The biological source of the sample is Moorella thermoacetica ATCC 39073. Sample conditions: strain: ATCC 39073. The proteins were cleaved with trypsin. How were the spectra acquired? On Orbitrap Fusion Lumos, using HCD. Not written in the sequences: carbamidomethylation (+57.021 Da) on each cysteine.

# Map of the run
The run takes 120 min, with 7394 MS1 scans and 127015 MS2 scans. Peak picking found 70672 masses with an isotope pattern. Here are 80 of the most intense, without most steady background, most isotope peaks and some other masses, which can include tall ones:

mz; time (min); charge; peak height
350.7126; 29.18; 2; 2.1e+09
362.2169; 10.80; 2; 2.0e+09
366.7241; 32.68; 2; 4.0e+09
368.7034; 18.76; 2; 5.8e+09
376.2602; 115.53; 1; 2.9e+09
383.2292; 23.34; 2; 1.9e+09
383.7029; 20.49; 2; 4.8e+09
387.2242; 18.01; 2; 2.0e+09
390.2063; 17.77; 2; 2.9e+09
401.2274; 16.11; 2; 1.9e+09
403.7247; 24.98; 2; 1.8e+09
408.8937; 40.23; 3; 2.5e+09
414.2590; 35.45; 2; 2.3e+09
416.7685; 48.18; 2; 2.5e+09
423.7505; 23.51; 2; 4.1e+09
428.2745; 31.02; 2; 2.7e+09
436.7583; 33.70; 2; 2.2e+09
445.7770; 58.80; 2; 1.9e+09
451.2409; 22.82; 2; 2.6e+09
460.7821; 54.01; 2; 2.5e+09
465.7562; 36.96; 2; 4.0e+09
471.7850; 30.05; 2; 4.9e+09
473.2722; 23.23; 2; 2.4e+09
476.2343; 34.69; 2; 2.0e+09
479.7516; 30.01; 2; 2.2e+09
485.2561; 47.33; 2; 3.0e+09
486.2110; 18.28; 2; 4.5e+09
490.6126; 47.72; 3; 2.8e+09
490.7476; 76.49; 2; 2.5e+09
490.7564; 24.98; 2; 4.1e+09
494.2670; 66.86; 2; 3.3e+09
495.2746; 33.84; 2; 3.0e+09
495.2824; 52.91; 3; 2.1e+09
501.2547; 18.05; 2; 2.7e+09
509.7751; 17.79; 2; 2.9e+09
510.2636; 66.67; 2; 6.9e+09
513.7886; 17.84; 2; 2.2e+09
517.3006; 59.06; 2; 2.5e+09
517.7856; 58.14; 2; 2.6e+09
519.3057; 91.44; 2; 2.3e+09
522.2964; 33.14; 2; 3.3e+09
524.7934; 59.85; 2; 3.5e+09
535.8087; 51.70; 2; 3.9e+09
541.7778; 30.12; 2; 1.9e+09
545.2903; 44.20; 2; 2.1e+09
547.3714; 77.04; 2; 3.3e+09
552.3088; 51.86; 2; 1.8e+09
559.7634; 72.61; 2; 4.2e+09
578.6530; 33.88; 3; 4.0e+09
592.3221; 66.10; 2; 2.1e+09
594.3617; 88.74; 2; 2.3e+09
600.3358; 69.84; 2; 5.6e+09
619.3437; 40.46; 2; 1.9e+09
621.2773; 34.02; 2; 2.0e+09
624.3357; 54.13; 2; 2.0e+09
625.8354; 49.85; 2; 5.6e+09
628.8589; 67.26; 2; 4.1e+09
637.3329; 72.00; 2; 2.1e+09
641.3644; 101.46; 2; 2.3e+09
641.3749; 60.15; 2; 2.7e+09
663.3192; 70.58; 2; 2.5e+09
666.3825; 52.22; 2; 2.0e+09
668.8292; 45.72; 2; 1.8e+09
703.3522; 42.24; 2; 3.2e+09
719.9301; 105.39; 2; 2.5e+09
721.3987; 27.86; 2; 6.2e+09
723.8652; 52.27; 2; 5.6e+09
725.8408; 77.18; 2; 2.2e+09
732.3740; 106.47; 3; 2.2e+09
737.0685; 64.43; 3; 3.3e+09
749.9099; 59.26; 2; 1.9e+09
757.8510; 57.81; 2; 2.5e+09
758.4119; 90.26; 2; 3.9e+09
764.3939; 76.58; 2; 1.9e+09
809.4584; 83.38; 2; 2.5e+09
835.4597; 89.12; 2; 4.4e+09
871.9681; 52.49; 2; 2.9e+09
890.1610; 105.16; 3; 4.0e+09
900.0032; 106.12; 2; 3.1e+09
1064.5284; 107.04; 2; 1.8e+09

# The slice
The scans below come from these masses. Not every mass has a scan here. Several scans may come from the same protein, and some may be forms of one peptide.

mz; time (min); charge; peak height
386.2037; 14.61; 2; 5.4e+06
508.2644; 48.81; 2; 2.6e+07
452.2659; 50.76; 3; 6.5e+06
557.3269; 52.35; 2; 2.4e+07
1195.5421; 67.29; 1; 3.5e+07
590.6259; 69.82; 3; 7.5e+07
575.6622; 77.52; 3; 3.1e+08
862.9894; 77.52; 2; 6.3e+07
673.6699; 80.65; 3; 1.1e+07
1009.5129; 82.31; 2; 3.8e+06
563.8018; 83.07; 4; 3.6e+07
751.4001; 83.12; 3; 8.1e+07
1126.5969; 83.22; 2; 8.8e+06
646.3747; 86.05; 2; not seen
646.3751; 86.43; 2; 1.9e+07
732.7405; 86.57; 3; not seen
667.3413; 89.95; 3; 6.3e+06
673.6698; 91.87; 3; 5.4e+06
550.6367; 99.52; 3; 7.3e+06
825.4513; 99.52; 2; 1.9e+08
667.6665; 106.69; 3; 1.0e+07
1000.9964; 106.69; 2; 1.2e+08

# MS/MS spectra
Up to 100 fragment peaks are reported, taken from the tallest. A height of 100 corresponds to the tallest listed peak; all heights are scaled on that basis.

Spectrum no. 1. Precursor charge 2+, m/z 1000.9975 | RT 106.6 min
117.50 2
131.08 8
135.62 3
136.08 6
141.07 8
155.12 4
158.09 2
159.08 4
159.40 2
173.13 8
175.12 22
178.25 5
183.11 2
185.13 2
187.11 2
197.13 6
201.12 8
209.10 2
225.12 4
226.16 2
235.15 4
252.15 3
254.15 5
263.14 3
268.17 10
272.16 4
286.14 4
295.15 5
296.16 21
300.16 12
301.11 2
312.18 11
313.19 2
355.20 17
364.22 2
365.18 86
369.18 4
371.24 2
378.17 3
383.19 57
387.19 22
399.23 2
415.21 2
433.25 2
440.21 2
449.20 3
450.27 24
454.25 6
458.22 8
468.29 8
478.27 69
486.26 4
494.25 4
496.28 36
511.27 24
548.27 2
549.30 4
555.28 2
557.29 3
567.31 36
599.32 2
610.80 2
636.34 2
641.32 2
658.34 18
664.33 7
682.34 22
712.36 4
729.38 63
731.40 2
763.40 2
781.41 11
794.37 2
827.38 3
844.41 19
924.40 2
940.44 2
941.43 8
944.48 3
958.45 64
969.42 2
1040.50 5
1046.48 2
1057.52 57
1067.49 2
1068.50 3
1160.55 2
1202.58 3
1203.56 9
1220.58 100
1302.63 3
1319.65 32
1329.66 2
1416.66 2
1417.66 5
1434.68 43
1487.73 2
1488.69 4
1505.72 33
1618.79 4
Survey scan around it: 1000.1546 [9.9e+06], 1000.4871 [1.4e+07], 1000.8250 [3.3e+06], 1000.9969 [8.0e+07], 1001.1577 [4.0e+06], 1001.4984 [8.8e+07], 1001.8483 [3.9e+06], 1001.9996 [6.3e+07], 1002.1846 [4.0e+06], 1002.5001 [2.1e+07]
Call: (pyro)-QLASLADVYVNDAFGAAHR
Estimated probability: 0.99
From: Phosphoglycerate kinase (pgk, Q2RLU1)
Matched peaks:
m/z 131.08: int(AS-28)
m/z 136.08: imm Y
m/z 141.07: int(AS-18)
m/z 158.09: y1-17
m/z 159.08: int(AS)
m/z 173.13: int(SL-28)
m/z 175.12: y1
m/z 183.11: int(SL-18)
m/z 185.13: int(LA)
m/z 197.13: a2
m/z 201.12: int(SL)
m/z 209.10: int(AH)
m/z 225.12: b2
m/z 235.15: int(VY-28)
m/z 254.15: int(LAS-18)
m/z 263.14: int(VY)
m/z 268.17: a3
m/z 272.16: int(LAS)
m/z 286.14: int(ADV)
m/z 295.15: y2-17
m/z 296.16: b3
m/z 300.16: int(LAD)
m/z 301.11: int(NDA)
m/z 312.18: y2
m/z 355.20: a4
m/z 365.18: b4-18
m/z 378.17: int(DVY)
m/z 383.19: b4
m/z 387.19: int(SLAD)
m/z 399.23: int(LADV)
m/z 449.20: int(ADVY)
m/z 454.25: y4
m/z 478.27: b5-18
m/z 494.25: y5-17
m/z 496.28: b5
m/z 511.27: y5
m/z 549.30: b6-18
m/z 567.31: b6
m/z 610.80: y11^2
m/z 641.32: y6-17
m/z 658.34: y6
m/z 664.33: b7-18
m/z 682.34: b7
m/z 712.36: y7-17
m/z 729.38: y7
m/z 763.40: b8-18
m/z 781.41: b8
m/z 827.38: y8-17
m/z 844.41: y8
m/z 940.44: y9-18
m/z 941.43: y9-17
m/z 944.48: b9
m/z 958.45: y9
m/z 1040.50: y10-17
m/z 1057.52: y10
m/z 1202.58: y11-18
m/z 1203.56: y11-17
m/z 1220.58: y11
m/z 1302.63: y12-17
m/z 1319.65: y12
m/z 1416.66: y13-18
m/z 1417.66: y13-17
m/z 1434.68: y13
m/z 1488.69: y14-17
m/z 1505.72: y14

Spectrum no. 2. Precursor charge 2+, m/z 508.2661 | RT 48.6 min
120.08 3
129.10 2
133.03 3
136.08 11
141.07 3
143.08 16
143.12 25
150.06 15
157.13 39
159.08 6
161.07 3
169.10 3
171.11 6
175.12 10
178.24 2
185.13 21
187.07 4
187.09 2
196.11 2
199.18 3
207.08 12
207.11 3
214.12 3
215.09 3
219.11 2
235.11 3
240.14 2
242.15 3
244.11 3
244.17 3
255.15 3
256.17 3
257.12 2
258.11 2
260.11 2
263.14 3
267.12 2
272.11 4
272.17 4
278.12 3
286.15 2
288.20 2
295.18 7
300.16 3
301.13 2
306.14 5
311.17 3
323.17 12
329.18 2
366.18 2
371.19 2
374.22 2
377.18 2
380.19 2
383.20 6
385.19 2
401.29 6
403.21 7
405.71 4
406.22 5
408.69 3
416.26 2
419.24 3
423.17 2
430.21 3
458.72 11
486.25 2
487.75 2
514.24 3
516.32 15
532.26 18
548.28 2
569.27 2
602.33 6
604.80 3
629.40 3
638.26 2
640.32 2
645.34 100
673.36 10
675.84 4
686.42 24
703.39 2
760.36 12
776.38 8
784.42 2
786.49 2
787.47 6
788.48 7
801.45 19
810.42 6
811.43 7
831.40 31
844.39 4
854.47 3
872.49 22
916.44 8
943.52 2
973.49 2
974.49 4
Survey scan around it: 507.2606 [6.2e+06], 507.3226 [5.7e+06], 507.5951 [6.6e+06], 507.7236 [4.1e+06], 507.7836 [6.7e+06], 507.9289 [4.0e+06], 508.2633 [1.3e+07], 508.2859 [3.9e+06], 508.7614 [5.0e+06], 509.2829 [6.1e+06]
Call: ALADPERPF
Estimated probability: 0.99
From: Phosphoglycerate kinase (pgk, Q2RLU1)
Matched peaks:
m/z 120.08: imm F
m/z 157.13: a2
m/z 185.13: b2
m/z 256.17: b3
m/z 263.14: y2
m/z 300.16: int(LAD)
m/z 323.17: y5^2
m/z 371.19: b4
m/z 383.20: int(PER)
m/z 419.24: y3
m/z 548.28: y4
m/z 645.34: y5
m/z 760.36: y6
m/z 831.40: y7

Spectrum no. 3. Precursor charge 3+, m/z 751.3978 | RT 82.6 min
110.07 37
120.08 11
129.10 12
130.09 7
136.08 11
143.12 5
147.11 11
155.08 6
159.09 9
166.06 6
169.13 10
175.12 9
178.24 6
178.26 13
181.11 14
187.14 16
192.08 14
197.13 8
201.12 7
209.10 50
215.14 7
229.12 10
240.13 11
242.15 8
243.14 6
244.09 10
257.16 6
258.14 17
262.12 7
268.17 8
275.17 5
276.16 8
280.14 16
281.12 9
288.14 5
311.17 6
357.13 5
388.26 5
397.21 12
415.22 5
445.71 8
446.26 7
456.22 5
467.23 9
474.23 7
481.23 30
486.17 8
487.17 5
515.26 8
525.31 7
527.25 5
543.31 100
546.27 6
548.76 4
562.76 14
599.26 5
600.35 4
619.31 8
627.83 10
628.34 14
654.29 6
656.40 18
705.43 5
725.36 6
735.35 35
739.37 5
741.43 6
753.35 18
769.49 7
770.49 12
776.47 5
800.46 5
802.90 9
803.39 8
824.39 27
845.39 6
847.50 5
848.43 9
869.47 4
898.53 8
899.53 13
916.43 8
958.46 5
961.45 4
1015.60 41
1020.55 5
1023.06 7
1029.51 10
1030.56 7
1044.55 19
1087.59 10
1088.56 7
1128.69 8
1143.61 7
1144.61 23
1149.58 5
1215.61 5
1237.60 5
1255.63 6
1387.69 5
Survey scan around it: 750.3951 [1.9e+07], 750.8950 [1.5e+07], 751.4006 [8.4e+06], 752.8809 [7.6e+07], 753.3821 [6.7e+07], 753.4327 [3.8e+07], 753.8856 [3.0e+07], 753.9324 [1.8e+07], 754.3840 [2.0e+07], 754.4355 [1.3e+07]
Call: AHASTEGVAHYLPAAAGFLLQK
Estimated probability: 0.99
From: Phosphoglycerate kinase (pgk, Q2RLU1)
Matched peaks:
m/z 110.07: imm H
m/z 120.08: imm F
m/z 129.10: y1-18
m/z 130.09: y1-17
m/z 136.08: imm Y
m/z 147.11: y1
m/z 181.11: a2
m/z 209.10: b2
m/z 240.13: int(PAA)
m/z 257.16: y2-18
m/z 258.14: y2-17
m/z 275.17: y2
m/z 280.14: b3
m/z 311.17: int(PAAA)
m/z 388.26: y3
m/z 481.23: b10^2
m/z 515.26: int(PAAAGF)
m/z 562.76: b11^2
m/z 619.31: b12^2
m/z 654.29: b7
m/z 705.43: y6
m/z 725.36: a8
m/z 735.35: b8-18
m/z 753.35: b8
m/z 776.47: y7
m/z 802.90: b17^2
m/z 824.39: b9
m/z 847.50: y8
m/z 961.45: b10
m/z 1015.60: y10
m/z 1044.55: b21-18^2
m/z 1128.69: y11
m/z 1237.60: b12
m/z 1387.69: b14-18
Further peaks fit a co-eluting peptide: IDQGGMELLPGLEK (2+), giving b2 229.12, y2 276.16, y4 446.26, y5 543.31, y6 656.40, y7 769.49, y8 898.53, y11 1143.61

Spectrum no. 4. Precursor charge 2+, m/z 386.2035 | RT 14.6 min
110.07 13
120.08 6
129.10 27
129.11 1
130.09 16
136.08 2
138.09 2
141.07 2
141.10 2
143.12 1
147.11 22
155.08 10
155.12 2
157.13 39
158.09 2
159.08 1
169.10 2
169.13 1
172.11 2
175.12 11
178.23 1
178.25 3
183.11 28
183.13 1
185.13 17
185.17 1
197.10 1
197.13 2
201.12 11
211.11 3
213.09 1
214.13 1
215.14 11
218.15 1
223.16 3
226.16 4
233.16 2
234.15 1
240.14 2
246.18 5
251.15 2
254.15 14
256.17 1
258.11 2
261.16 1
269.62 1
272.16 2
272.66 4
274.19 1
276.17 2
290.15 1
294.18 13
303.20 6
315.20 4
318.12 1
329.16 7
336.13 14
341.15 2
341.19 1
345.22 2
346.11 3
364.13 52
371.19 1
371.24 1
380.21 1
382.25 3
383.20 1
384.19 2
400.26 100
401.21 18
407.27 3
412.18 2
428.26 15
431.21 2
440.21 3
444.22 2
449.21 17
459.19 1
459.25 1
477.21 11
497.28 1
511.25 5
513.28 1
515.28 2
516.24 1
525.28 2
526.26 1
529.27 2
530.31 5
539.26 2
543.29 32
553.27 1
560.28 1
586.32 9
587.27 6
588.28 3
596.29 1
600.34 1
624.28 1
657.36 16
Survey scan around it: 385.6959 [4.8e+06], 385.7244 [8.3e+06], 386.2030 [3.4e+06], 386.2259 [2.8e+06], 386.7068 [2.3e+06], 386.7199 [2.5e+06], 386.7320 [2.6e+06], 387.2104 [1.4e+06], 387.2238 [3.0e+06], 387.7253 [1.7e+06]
Call: no confident match

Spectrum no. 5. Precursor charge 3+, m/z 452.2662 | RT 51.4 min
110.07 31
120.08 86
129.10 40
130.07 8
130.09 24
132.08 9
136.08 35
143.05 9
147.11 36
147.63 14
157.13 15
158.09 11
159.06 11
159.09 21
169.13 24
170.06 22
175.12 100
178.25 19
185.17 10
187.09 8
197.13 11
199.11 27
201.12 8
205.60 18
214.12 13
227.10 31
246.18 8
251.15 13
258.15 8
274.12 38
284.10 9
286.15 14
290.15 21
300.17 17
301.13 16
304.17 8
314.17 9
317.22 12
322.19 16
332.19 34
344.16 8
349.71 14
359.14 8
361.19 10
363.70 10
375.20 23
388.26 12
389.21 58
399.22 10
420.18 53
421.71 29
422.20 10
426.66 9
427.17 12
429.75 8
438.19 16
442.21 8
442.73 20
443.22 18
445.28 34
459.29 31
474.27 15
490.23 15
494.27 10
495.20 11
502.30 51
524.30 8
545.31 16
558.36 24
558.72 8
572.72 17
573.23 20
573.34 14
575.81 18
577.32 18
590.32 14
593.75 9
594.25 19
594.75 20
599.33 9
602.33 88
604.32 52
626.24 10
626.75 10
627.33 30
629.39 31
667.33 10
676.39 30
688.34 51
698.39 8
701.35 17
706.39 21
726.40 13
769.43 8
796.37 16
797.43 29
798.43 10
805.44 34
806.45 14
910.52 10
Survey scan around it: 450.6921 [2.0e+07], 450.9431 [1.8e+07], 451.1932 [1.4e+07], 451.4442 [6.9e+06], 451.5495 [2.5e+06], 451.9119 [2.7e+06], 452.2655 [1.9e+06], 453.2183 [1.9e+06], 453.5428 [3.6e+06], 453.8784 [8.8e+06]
Call: PERPFVAIIGGAK
Estimated probability: 0.99
From: Phosphoglycerate kinase (pgk, Q2RLU1)
Matched peaks:
m/z 120.08: imm F
m/z 129.10: y1-18
m/z 130.09: y1-17
m/z 147.11: y1
m/z 199.11: a2
m/z 201.12: y2-17
m/z 227.10: b2
m/z 258.15: y3-17
m/z 314.17: b5^2
m/z 332.19: y4
m/z 363.70: b6^2
m/z 399.22: b7^2
m/z 445.28: y5
m/z 558.36: y6
m/z 599.33: a5
m/z 627.33: b5
m/z 726.40: b6
m/z 797.43: b7
m/z 910.52: b8

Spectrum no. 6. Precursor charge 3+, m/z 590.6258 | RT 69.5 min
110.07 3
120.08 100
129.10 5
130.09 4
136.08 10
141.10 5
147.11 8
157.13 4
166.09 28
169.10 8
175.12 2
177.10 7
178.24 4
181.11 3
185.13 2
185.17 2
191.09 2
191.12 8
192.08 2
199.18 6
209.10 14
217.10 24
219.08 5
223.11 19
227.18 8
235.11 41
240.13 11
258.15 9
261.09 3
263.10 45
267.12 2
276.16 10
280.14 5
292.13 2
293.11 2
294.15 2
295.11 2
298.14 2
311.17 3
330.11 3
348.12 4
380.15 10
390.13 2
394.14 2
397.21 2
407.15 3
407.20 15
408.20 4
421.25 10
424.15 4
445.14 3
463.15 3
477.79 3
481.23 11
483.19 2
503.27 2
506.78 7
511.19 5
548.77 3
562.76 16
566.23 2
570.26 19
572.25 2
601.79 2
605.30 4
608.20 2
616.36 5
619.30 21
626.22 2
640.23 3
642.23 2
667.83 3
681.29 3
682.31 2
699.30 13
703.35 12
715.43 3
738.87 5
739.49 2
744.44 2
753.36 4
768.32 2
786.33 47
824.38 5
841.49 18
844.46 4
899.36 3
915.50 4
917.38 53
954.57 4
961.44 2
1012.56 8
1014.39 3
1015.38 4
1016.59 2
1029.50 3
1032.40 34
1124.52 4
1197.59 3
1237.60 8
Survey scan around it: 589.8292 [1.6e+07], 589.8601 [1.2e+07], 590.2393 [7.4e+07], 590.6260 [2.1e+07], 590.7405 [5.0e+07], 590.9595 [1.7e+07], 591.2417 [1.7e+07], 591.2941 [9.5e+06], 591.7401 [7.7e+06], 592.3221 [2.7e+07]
Compared with scan 3, the neutral mass is about 482.32 Da lighter. The peaks in common include scan 3's b2, b3, b9, b10, b10^2, b11^2, b12 and b12^2. Shifted by that mass: that scan's y6 to 223.11 (y2 here), y7 to 294.15 (y3 here).
Call: AHASTEGVAHYLPAAAGF
Estimated probability: 0.99
From: Phosphoglycerate kinase (pgk, Q2RLU1)
Matched peaks:
m/z 110.07: imm H
m/z 120.08: imm F
m/z 136.08: imm Y
m/z 166.09: y1
m/z 181.11: a2
m/z 209.10: b2
m/z 223.11: y2
m/z 240.13: int(PAA)
m/z 280.14: b3
m/z 294.15: y3
m/z 311.17: int(PAAA)
m/z 481.23: b10^2
m/z 562.76: b11^2
m/z 619.30: b12^2
m/z 667.83: b13^2
m/z 703.35: b14^2
m/z 738.87: b15^2
m/z 824.38: b9
m/z 961.44: b10
m/z 1124.52: b11
m/z 1237.60: b12

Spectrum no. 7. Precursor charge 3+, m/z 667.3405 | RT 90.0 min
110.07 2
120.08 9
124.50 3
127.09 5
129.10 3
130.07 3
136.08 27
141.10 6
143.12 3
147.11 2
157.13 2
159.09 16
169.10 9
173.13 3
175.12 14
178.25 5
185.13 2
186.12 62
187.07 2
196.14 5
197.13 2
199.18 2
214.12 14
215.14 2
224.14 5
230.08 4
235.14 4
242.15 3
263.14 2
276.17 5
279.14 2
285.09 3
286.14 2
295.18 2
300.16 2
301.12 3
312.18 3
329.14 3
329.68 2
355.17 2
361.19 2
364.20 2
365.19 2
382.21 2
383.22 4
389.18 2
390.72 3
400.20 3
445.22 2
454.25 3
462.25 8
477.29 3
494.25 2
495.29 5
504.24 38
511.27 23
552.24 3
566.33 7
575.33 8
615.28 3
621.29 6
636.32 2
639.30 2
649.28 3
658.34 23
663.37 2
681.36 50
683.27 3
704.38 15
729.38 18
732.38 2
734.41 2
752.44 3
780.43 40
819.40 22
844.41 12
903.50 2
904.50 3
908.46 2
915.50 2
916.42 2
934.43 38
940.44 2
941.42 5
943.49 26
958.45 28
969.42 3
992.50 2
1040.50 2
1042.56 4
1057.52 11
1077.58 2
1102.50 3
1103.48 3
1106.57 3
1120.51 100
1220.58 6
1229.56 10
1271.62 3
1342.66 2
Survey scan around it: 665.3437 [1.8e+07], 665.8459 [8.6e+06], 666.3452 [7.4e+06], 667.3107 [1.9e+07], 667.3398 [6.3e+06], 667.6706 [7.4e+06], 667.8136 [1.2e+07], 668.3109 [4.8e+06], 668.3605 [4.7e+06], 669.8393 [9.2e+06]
Against scan 1, this peptide measures about 0.98 Da lighter. The peaks in common include that scan's y4, y5, y6, y7, y8, y9, y10 and y11. Shifted by that mass: scan 1's b4 to 382.21, b5 to 495.29, b6 to 566.33, b7 to 681.36, b8 to 780.43.
Call: QLAS(-h2o)LADVYVNDAFGAAHR
Estimated probability: 0.85
Alternative assignments: none of these, probability 0.15
From: Phosphoglycerate kinase (pgk, Q2RLU1)
Matched peaks:
m/z 110.07: imm H
m/z 120.08: imm F
m/z 136.08: imm Y
m/z 157.13: int(LA-28)
m/z 175.12: y1
m/z 185.13: int(LA)
m/z 186.12: int(VN-28)
m/z 187.07: int(AD)
m/z 214.12: int(VN)
m/z 224.14: b2-18
m/z 230.08: int(ND)
m/z 235.14: int(VY-28)
m/z 242.15: b2
m/z 263.14: int(VY)
m/z 286.14: int(ADV)
m/z 295.18: b3-18
m/z 300.16: int(LAD)
m/z 301.12: int(NDA)
m/z 312.18: y2
m/z 329.14: int(VND)
m/z 329.68: y6^2
m/z 364.20: b4-18
m/z 365.19: b4-17
m/z 382.21: b4
m/z 454.25: y4
m/z 477.29: b5-18
m/z 494.25: y5-17
m/z 495.29: b5
m/z 511.27: y5
m/z 566.33: b6
m/z 658.34: y6
m/z 681.36: b7
m/z 729.38: y7
m/z 752.44: a8
m/z 780.43: b8
m/z 844.41: y8
m/z 915.50: a9
m/z 940.44: y9-18
m/z 941.42: y9-17
m/z 943.49: b9
m/z 958.45: y9
m/z 1040.50: y10-17
m/z 1042.56: b10
m/z 1057.52: y10
m/z 1220.58: y11
m/z 1271.62: b12
m/z 1342.66: b13

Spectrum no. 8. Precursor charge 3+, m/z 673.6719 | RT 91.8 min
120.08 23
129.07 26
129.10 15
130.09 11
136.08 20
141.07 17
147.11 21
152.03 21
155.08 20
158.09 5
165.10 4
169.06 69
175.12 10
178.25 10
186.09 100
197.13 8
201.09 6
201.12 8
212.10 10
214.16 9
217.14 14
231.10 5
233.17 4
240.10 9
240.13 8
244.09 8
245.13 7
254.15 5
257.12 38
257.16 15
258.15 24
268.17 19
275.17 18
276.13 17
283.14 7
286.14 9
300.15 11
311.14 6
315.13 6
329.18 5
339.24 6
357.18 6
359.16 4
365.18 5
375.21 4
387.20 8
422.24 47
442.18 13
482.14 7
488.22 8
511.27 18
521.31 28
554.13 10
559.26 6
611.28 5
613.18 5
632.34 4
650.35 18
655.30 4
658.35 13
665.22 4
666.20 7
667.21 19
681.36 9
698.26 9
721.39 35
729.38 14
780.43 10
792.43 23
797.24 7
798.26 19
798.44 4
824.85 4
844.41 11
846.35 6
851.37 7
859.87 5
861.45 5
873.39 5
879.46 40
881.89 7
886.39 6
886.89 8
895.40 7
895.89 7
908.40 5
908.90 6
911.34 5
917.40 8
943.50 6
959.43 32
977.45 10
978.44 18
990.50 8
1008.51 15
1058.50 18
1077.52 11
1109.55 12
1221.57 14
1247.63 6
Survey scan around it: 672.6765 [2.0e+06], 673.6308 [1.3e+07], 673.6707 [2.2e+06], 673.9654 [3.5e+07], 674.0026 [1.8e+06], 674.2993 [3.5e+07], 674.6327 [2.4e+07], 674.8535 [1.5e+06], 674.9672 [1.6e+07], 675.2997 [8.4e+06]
Relative to scan 1, the neutral mass is about 18.01 Da heavier. The peaks in common include that scan's y1, y5, y6, y7 and y8.
Call: QLASLADVYVN(deam)DAFGAAHR
Estimated probability: 0.90
From: Phosphoglycerate kinase (pgk, Q2RLU1)
Matched peaks:
m/z 120.08: imm F
m/z 136.08: imm Y
m/z 158.09: y1-17
m/z 175.12: y1
m/z 214.16: a2
m/z 511.27: y5
m/z 611.28: y11^2
m/z 658.35: y6
m/z 681.36: b7-18
m/z 729.38: y7
m/z 780.43: b8-18
m/z 798.44: b8
m/z 844.41: y8
m/z 943.50: b9-18
m/z 959.43: y9
m/z 1058.50: y10
m/z 1221.57: y11

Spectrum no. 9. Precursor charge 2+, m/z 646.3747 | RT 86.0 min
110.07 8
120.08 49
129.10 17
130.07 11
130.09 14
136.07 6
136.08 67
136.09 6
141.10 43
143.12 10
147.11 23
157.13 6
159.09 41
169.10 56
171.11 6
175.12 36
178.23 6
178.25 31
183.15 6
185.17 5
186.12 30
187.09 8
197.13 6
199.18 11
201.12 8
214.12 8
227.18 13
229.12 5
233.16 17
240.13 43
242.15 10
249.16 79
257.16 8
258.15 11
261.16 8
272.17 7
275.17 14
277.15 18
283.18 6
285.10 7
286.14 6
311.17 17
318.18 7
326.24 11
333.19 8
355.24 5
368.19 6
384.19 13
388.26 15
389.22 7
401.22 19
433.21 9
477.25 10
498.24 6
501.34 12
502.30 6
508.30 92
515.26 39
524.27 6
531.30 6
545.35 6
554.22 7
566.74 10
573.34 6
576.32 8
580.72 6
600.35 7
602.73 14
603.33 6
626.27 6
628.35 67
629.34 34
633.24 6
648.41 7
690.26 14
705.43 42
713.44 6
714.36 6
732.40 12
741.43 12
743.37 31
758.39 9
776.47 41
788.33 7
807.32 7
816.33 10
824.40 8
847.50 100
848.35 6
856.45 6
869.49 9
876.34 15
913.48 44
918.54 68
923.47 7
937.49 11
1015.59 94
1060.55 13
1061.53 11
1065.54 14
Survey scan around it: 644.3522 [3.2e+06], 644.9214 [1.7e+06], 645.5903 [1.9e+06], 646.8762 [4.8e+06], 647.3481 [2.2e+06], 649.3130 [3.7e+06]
Relative to scan 3, this peptide measures about 960.44 Da lighter. The peaks in common include that scan's y1, y2, y3, y6, y7, y8 and y10. Moved by the same mass: that scan's b12 to 277.15 (b2 here).
Call: YLPAAAGFLLQK
Estimated probability: 0.99
From: Phosphoglycerate kinase (pgk, Q2RLU1)
Matched peaks:
m/z 120.08: imm F
m/z 129.10: y1-18
m/z 130.09: y1-17
m/z 136.08: imm Y
m/z 141.10: int(PA-28)
m/z 147.11: y1
m/z 169.10: int(PA)
m/z 199.18: int(LL-28)
m/z 214.12: int(AAA)
m/z 227.18: int(LL)
m/z 233.16: int(FL-28)
m/z 240.13: int(PAA)
m/z 242.15: int(LQ)
m/z 249.16: a2
m/z 257.16: y2-18
m/z 258.15: y2-17
m/z 261.16: int(FL)
m/z 275.17: y2
m/z 277.15: b2
m/z 311.17: int(PAAA)
m/z 318.18: int(GFL)
m/z 355.24: int(LLQ)
m/z 368.19: int(PAAAG)
m/z 388.26: y3
m/z 389.22: int(AGFL)
m/z 501.34: y4
m/z 502.30: int(FLLQ)
m/z 508.30: y10^2
m/z 515.26: int(PAAAGF)
m/z 648.41: y5
m/z 705.43: y6
m/z 776.47: y7
m/z 847.50: y8
m/z 918.54: y9
m/z 1015.59: y10

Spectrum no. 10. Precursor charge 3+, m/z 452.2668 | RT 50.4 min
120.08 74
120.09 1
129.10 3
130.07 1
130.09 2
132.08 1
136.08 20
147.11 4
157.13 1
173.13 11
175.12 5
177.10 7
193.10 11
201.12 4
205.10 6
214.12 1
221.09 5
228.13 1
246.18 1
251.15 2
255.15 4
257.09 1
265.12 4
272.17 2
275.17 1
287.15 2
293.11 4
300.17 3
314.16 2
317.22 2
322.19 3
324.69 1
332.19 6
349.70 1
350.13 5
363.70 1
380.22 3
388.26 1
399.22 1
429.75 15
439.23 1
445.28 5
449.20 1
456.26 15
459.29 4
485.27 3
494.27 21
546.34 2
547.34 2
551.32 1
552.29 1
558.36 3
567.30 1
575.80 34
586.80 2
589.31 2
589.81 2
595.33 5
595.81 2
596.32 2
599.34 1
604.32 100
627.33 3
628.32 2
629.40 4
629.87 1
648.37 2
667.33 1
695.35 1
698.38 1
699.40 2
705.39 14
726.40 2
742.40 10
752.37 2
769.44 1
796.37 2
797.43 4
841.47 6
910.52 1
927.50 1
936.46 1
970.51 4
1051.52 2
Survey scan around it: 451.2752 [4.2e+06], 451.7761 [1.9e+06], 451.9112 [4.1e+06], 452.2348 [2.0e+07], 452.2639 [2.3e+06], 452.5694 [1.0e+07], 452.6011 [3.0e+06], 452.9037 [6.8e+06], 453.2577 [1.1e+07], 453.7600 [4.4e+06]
The same precursor as scan 5. The peaks in common include scan 5's b6^2, b7, b7^2, b8, y1, y4, y5 and y6.
Call: PERPFVAIIGGAK
Estimated probability: 0.95
From: Phosphoglycerate kinase (pgk, Q2RLU1)
Matched peaks:
m/z 120.08: imm F
m/z 129.10: y1-18
m/z 130.09: y1-17
m/z 147.11: y1
m/z 201.12: y2-17
m/z 228.13: int(IGG)
m/z 275.17: y3
m/z 314.16: b5^2
m/z 332.19: y4
m/z 363.70: b6^2
m/z 399.22: b7^2
m/z 445.28: y5
m/z 558.36: y6
m/z 599.34: a5
m/z 627.33: b5
m/z 629.40: y7
m/z 726.40: b6
m/z 769.44: a7
m/z 797.43: b7
m/z 910.52: b8

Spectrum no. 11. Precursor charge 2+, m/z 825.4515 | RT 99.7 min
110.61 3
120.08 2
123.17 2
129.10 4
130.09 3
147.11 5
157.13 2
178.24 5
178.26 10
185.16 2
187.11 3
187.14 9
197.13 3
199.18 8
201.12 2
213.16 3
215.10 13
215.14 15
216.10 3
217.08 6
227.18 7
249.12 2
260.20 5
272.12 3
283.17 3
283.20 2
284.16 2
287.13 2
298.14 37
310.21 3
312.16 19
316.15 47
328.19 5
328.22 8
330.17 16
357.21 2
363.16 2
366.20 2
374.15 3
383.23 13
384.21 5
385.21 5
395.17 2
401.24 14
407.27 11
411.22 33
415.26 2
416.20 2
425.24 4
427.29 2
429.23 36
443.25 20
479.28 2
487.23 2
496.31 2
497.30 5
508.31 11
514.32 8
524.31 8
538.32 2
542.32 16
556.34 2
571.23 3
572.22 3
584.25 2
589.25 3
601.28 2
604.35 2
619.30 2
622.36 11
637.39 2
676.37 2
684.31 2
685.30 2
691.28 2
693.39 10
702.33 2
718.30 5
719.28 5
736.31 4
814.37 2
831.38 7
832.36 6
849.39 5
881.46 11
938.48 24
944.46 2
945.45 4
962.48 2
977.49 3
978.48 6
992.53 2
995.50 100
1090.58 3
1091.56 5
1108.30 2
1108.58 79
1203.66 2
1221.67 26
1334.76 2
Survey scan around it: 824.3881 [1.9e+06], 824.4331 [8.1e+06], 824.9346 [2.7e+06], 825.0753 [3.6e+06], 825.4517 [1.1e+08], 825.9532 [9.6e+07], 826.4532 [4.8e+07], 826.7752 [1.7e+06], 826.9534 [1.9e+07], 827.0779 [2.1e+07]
Call: VDTLIIGGGMANTFLK
Estimated probability: 0.99
From: Phosphoglycerate kinase (pgk, Q2RLU1)
Matched peaks:
m/z 120.08: imm F
m/z 129.10: y1-18
m/z 130.09: y1-17
m/z 147.11: y1
m/z 187.11: a2
m/z 187.14: int(TL-28)
m/z 197.13: int(TL-18)
m/z 199.18: int(LI-28)
m/z 215.10: b2
m/z 215.14: int(TL)
m/z 216.10: int(NT)
m/z 217.08: int(DT)
m/z 227.18: int(LI)
m/z 249.12: int(TF)
m/z 260.20: y2
m/z 287.13: int(ANT)
m/z 298.14: b3-18
m/z 310.21: int(TLI-18)
m/z 312.16: int(DTL-18)
m/z 316.15: b3
m/z 328.22: int(TLI)
m/z 330.17: int(DTL)
m/z 363.16: int(NTF)
m/z 374.15: int(GMAN)
m/z 401.24: a4
m/z 407.27: y3
m/z 411.22: b4-18
m/z 429.23: b4
m/z 443.25: int(DTLI)
m/z 508.31: y4
m/z 514.32: a5
m/z 524.31: b5-18
m/z 542.32: b5
m/z 604.35: y5-18
m/z 622.36: y5
m/z 637.39: b6-18
m/z 676.37: y6-17
m/z 693.39: y6
m/z 881.46: y8
m/z 938.48: y9
m/z 977.49: y10-18
m/z 978.48: y10-17
m/z 995.50: y10
m/z 1090.58: y11-18
m/z 1091.56: y11-17
m/z 1108.58: y11
m/z 1203.66: y12-18
m/z 1221.67: y12
m/z 1334.76: y13

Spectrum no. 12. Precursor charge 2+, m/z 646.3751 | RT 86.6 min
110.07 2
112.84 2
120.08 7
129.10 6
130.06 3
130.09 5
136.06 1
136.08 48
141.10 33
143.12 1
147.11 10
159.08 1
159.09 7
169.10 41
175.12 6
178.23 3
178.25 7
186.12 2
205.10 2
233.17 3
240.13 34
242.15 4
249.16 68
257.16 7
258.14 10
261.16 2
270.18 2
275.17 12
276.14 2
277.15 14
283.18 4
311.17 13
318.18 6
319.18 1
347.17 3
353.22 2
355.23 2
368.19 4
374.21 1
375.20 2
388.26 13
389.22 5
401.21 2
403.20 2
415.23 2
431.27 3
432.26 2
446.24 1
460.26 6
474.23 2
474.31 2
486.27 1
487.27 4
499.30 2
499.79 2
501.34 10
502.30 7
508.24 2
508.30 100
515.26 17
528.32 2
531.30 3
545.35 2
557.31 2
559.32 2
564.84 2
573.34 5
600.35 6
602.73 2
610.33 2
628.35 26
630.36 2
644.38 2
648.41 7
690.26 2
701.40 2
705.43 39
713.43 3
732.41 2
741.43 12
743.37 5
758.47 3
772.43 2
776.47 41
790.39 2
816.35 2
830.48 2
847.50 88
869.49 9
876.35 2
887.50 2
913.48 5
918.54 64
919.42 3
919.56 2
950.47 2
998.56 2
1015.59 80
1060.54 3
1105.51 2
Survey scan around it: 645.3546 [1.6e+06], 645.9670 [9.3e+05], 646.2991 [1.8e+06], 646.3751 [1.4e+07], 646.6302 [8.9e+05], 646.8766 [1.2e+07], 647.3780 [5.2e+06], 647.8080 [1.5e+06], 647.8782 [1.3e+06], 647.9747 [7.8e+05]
Same precursor as scan 9. Shared peaks include that scan's y4, y5, y6, y7, y8, y9, y10 and y10^2.
Call: YLPAAAGFLLQK
Estimated probability: 0.99
From: Phosphoglycerate kinase (pgk, Q2RLU1)
Matched peaks:
m/z 120.08: imm F
m/z 129.10: y1-18
m/z 130.09: y1-17
m/z 136.08: imm Y
m/z 141.10: int(PA-28)
m/z 147.11: y1
m/z 169.10: int(PA)
m/z 205.10: int(GF)
m/z 233.17: int(FL-28)
m/z 240.13: int(PAA)
m/z 242.15: int(LQ)
m/z 249.16: a2
m/z 257.16: y2-18
m/z 258.14: y2-17
m/z 261.16: int(FL)
m/z 275.17: y2
m/z 276.14: int(AGF)
m/z 277.15: b2
m/z 311.17: int(PAAA)
m/z 318.18: int(GFL)
m/z 347.17: int(AAGF)
m/z 353.22: y6^2
m/z 355.23: int(LLQ)
m/z 368.19: int(PAAAG)
m/z 374.21: b3
m/z 388.26: y3
m/z 389.22: int(AGFL)
m/z 431.27: int(GFLL)
m/z 499.79: y10-17^2
m/z 501.34: y4
m/z 502.30: int(FLLQ)
m/z 508.30: y10^2
m/z 515.26: int(PAAAGF)
m/z 564.84: y11^2
m/z 648.41: y5
m/z 705.43: y6
m/z 776.47: y7
m/z 830.48: y8-17
m/z 847.50: y8
m/z 918.54: y9
m/z 998.56: y10-17
m/z 1015.59: y10

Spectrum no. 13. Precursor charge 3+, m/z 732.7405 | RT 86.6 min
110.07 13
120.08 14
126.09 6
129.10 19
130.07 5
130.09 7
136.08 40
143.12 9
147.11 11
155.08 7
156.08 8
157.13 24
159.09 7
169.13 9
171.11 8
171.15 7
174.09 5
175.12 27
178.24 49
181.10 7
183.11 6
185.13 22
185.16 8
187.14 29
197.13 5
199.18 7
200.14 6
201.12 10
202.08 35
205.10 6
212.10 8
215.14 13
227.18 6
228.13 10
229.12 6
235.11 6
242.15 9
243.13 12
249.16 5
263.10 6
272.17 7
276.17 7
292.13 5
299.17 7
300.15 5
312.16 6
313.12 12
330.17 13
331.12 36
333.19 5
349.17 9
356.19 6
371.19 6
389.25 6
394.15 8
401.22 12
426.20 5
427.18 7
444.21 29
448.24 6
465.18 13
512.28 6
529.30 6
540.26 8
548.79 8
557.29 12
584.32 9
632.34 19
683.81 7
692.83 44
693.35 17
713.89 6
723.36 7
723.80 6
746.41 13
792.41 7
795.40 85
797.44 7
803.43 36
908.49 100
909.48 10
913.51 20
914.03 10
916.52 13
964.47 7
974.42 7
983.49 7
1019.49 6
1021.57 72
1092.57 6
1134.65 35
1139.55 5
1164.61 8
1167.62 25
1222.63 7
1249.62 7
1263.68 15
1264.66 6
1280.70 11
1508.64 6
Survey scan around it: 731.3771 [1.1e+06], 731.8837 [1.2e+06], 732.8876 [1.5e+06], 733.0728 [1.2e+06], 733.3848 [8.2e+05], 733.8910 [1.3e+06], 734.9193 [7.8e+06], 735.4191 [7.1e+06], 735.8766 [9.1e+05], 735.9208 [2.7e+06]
Relative to scan 2, this peptide measures about 1180.68 Da heavier. Recurring here: that scan's b2 and b4. Shifted by that mass, divided by the ion's charge: that scan's y5^2 to 913.51 (y17^2 here).
Call: ALADPERPFVAIIGGAK(ac)VSDK
Estimated probability: 0.90
From: Phosphoglycerate kinase (pgk, Q2RLU1)
Matched peaks:
m/z 120.08: imm F
m/z 126.09: imm K(ac)-17
m/z 129.10: y1-18
m/z 130.09: y1-17
m/z 143.12: imm K(ac)
m/z 147.11: y1
m/z 157.13: a2
m/z 185.13: b2
m/z 349.17: y3
m/z 371.19: b4
m/z 448.24: y4
m/z 548.79: b10^2
m/z 584.32: b11^2
m/z 632.34: b12-17^2
m/z 713.89: y14-17^2
m/z 746.41: y7
m/z 803.43: y8
m/z 913.51: y17^2
m/z 916.52: y9
m/z 1167.62: b11
m/z 1263.68: b12-17
m/z 1280.70: b12

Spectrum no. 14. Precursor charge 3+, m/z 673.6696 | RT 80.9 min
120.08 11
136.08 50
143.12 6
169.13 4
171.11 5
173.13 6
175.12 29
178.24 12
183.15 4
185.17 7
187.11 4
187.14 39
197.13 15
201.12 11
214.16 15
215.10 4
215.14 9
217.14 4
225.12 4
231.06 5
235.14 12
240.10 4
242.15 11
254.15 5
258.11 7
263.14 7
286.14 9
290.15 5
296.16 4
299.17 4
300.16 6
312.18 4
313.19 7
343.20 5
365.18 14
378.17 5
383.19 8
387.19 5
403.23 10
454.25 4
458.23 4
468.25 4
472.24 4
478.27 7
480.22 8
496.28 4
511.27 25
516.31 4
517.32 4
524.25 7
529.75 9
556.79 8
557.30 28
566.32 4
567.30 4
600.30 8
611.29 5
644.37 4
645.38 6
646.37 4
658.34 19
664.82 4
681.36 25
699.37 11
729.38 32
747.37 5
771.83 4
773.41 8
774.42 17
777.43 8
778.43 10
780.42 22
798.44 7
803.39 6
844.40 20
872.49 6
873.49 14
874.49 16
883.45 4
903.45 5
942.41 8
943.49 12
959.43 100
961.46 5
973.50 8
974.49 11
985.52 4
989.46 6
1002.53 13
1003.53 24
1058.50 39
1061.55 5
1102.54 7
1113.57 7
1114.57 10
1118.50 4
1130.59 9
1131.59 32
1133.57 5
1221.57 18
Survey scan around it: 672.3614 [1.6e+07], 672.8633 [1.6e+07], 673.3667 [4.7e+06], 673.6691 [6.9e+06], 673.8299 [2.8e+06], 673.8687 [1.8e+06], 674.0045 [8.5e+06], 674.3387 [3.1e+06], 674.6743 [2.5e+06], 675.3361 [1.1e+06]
Same precursor as scan 8, but 11 min earlier. Recurring here: scan 8's y5, y6, y7, y8, y9, y10, y11 and y11^2.
Call: QLASLADVYVN(deam)DAFGAAHR
Estimated probability: 0.99
From: Phosphoglycerate kinase (pgk, Q2RLU1)
Matched peaks:
m/z 120.08: imm F
m/z 136.08: imm Y
m/z 173.13: int(SL-28)
m/z 175.12: y1
m/z 187.11: int(DV-28)
m/z 201.12: int(SL)
m/z 214.16: a2
m/z 215.10: int(DV)
m/z 225.12: b2-17
m/z 231.06: int(N(deam)D)
m/z 235.14: int(VY-28)
m/z 242.15: b2
m/z 263.14: int(VY)
m/z 286.14: int(ADV)
m/z 296.16: b3-17
m/z 300.16: int(LAD)
m/z 312.18: y2
m/z 313.19: b3
m/z 343.20: int(ASLA)
m/z 378.17: int(DVY)
m/z 383.19: b4-17
m/z 387.19: int(SLAD)
m/z 454.25: y4
m/z 480.22: y9^2
m/z 496.28: b5-17
m/z 511.27: y5
m/z 529.75: y10^2
m/z 611.29: y11^2
m/z 658.34: y6
m/z 681.36: b7-18
m/z 699.37: b7
m/z 729.38: y7
m/z 780.42: b8-18
m/z 798.44: b8
m/z 844.40: y8
m/z 942.41: y9-17
m/z 943.49: b9-18
m/z 959.43: y9
m/z 1058.50: y10
m/z 1221.57: y11

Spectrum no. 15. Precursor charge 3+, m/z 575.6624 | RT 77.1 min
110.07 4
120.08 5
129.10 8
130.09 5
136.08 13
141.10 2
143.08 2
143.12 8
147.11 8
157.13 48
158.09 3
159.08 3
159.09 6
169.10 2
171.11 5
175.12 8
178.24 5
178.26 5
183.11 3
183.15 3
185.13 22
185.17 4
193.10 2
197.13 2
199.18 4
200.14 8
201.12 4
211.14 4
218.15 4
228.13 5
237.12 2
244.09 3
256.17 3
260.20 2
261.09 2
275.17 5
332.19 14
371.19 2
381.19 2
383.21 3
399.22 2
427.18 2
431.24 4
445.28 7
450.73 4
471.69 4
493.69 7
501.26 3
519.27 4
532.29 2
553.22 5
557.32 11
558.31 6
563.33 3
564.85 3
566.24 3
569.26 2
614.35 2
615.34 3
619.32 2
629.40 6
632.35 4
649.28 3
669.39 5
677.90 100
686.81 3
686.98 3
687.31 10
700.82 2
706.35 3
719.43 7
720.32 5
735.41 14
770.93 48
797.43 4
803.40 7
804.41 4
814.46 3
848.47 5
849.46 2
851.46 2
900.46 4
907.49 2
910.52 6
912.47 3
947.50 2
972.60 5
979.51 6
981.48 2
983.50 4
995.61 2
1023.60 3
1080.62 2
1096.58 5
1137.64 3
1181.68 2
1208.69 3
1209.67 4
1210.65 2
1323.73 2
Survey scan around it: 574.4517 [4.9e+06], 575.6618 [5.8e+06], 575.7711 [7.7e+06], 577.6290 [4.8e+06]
Relative to scan 10, this peptide measures about 370.19 Da heavier. Shared peaks include scan 10's y1, y3, y4, y5 and y7. Moved by the same mass: that scan's b6 to 1096.58 (b10 here).
Call: ALADPERPFVAIIGGAK
Estimated probability: 0.99
From: Phosphoglycerate kinase (pgk, Q2RLU1)
Matched peaks:
m/z 120.08: imm F
m/z 129.10: y1-18
m/z 130.09: y1-17
m/z 143.12: int(VA-28)
m/z 147.11: y1
m/z 157.13: a2
m/z 171.11: int(VA)
m/z 185.13: b2
m/z 200.14: y2-18
m/z 201.12: y2-17
m/z 218.15: y2
m/z 228.13: int(IGG)
m/z 256.17: b3
m/z 275.17: y3
m/z 332.19: y4
m/z 371.19: b4
m/z 383.21: int(PER)
m/z 445.28: y5
m/z 564.85: y11^2
m/z 629.40: y7
m/z 677.90: y13^2
m/z 735.41: y14^2
m/z 770.93: y15^2
m/z 972.60: y10
m/z 979.51: b9-18
m/z 1096.58: b10

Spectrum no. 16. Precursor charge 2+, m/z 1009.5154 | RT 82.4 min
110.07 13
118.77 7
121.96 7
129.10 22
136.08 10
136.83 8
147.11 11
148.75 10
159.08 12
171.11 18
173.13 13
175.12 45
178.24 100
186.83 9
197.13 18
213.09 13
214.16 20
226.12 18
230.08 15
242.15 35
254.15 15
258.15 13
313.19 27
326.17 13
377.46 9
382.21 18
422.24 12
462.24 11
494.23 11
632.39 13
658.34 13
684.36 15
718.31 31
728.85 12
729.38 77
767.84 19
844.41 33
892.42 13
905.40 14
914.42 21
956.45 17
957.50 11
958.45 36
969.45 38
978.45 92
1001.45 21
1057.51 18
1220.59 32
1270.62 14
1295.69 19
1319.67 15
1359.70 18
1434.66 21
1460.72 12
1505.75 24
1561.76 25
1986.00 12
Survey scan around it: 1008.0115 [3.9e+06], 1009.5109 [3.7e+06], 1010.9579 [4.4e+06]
Compared with scan 14, this peptide measures about 0.97 Da lighter. The peaks in common include that scan's b2, b3, y1, y6, y7 and y8. Shifted by that mass: that scan's y9 to 958.45, y10 to 1057.51, y11 to 1220.59.
Call: QLASLADVYVNDAFGAAHR
Estimated probability: 0.90
From: Phosphoglycerate kinase (pgk, Q2RLU1)
Matched peaks:
m/z 110.07: imm H
m/z 136.08: imm Y
m/z 175.12: y1
m/z 214.16: a2
m/z 242.15: b2
m/z 313.19: b3
m/z 382.21: b4-18
m/z 658.34: y6
m/z 729.38: y7
m/z 844.41: y8
m/z 958.45: y9
m/z 1057.51: y10
m/z 1220.59: y11
m/z 1319.67: y12
m/z 1434.66: y13

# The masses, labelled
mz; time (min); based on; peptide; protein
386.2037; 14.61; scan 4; unlabelled; -
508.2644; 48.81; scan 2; ALADPERPF; pgk
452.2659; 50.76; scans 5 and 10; PERPFVAIIGGAK; pgk
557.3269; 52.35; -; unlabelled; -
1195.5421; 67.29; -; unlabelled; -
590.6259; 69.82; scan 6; AHASTEGVAHYLPAAAGF; pgk
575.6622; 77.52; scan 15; ALADPERPFVAIIGGAK; pgk
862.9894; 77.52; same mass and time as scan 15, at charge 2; ALADPERPFVAIIGGAK; pgk
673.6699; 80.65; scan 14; QLASLADVYVN(deam)DAFGAAHR; pgk
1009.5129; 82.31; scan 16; QLASLADVYVNDAFGAAHR; pgk
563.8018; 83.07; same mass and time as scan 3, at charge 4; AHASTEGVAHYLPAAAGFLLQK; pgk
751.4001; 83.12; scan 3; AHASTEGVAHYLPAAAGFLLQK; pgk
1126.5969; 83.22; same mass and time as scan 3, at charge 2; AHASTEGVAHYLPAAAGFLLQK; pgk
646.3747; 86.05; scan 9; YLPAAAGFLLQK; pgk
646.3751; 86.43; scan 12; YLPAAAGFLLQK; pgk
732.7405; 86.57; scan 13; ALADPERPFVAIIGGAK(ac)VSDK; pgk
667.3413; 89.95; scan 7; QLAS(-h2o)LADVYVNDAFGAAHR; pgk
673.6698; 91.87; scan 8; QLASLADVYVN(deam)DAFGAAHR; pgk
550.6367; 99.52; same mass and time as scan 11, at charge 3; VDTLIIGGGMANTFLK; pgk
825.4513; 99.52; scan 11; VDTLIIGGGMANTFLK; pgk
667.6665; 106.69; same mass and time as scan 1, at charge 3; (pyro)-QLASLADVYVNDAFGAAHR; pgk
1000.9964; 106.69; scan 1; (pyro)-QLASLADVYVNDAFGAAHR; pgk

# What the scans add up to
- Scans 1, 2, 3, 5, 6, 7, 8, 9, 10, 11, 12, 13, 14, 15 and 16: 9 peptides of Phosphoglycerate kinase (pgk, Q2RLU1). These scans cover residues 133-173, 181-201 and 212-227 of its 393 residues.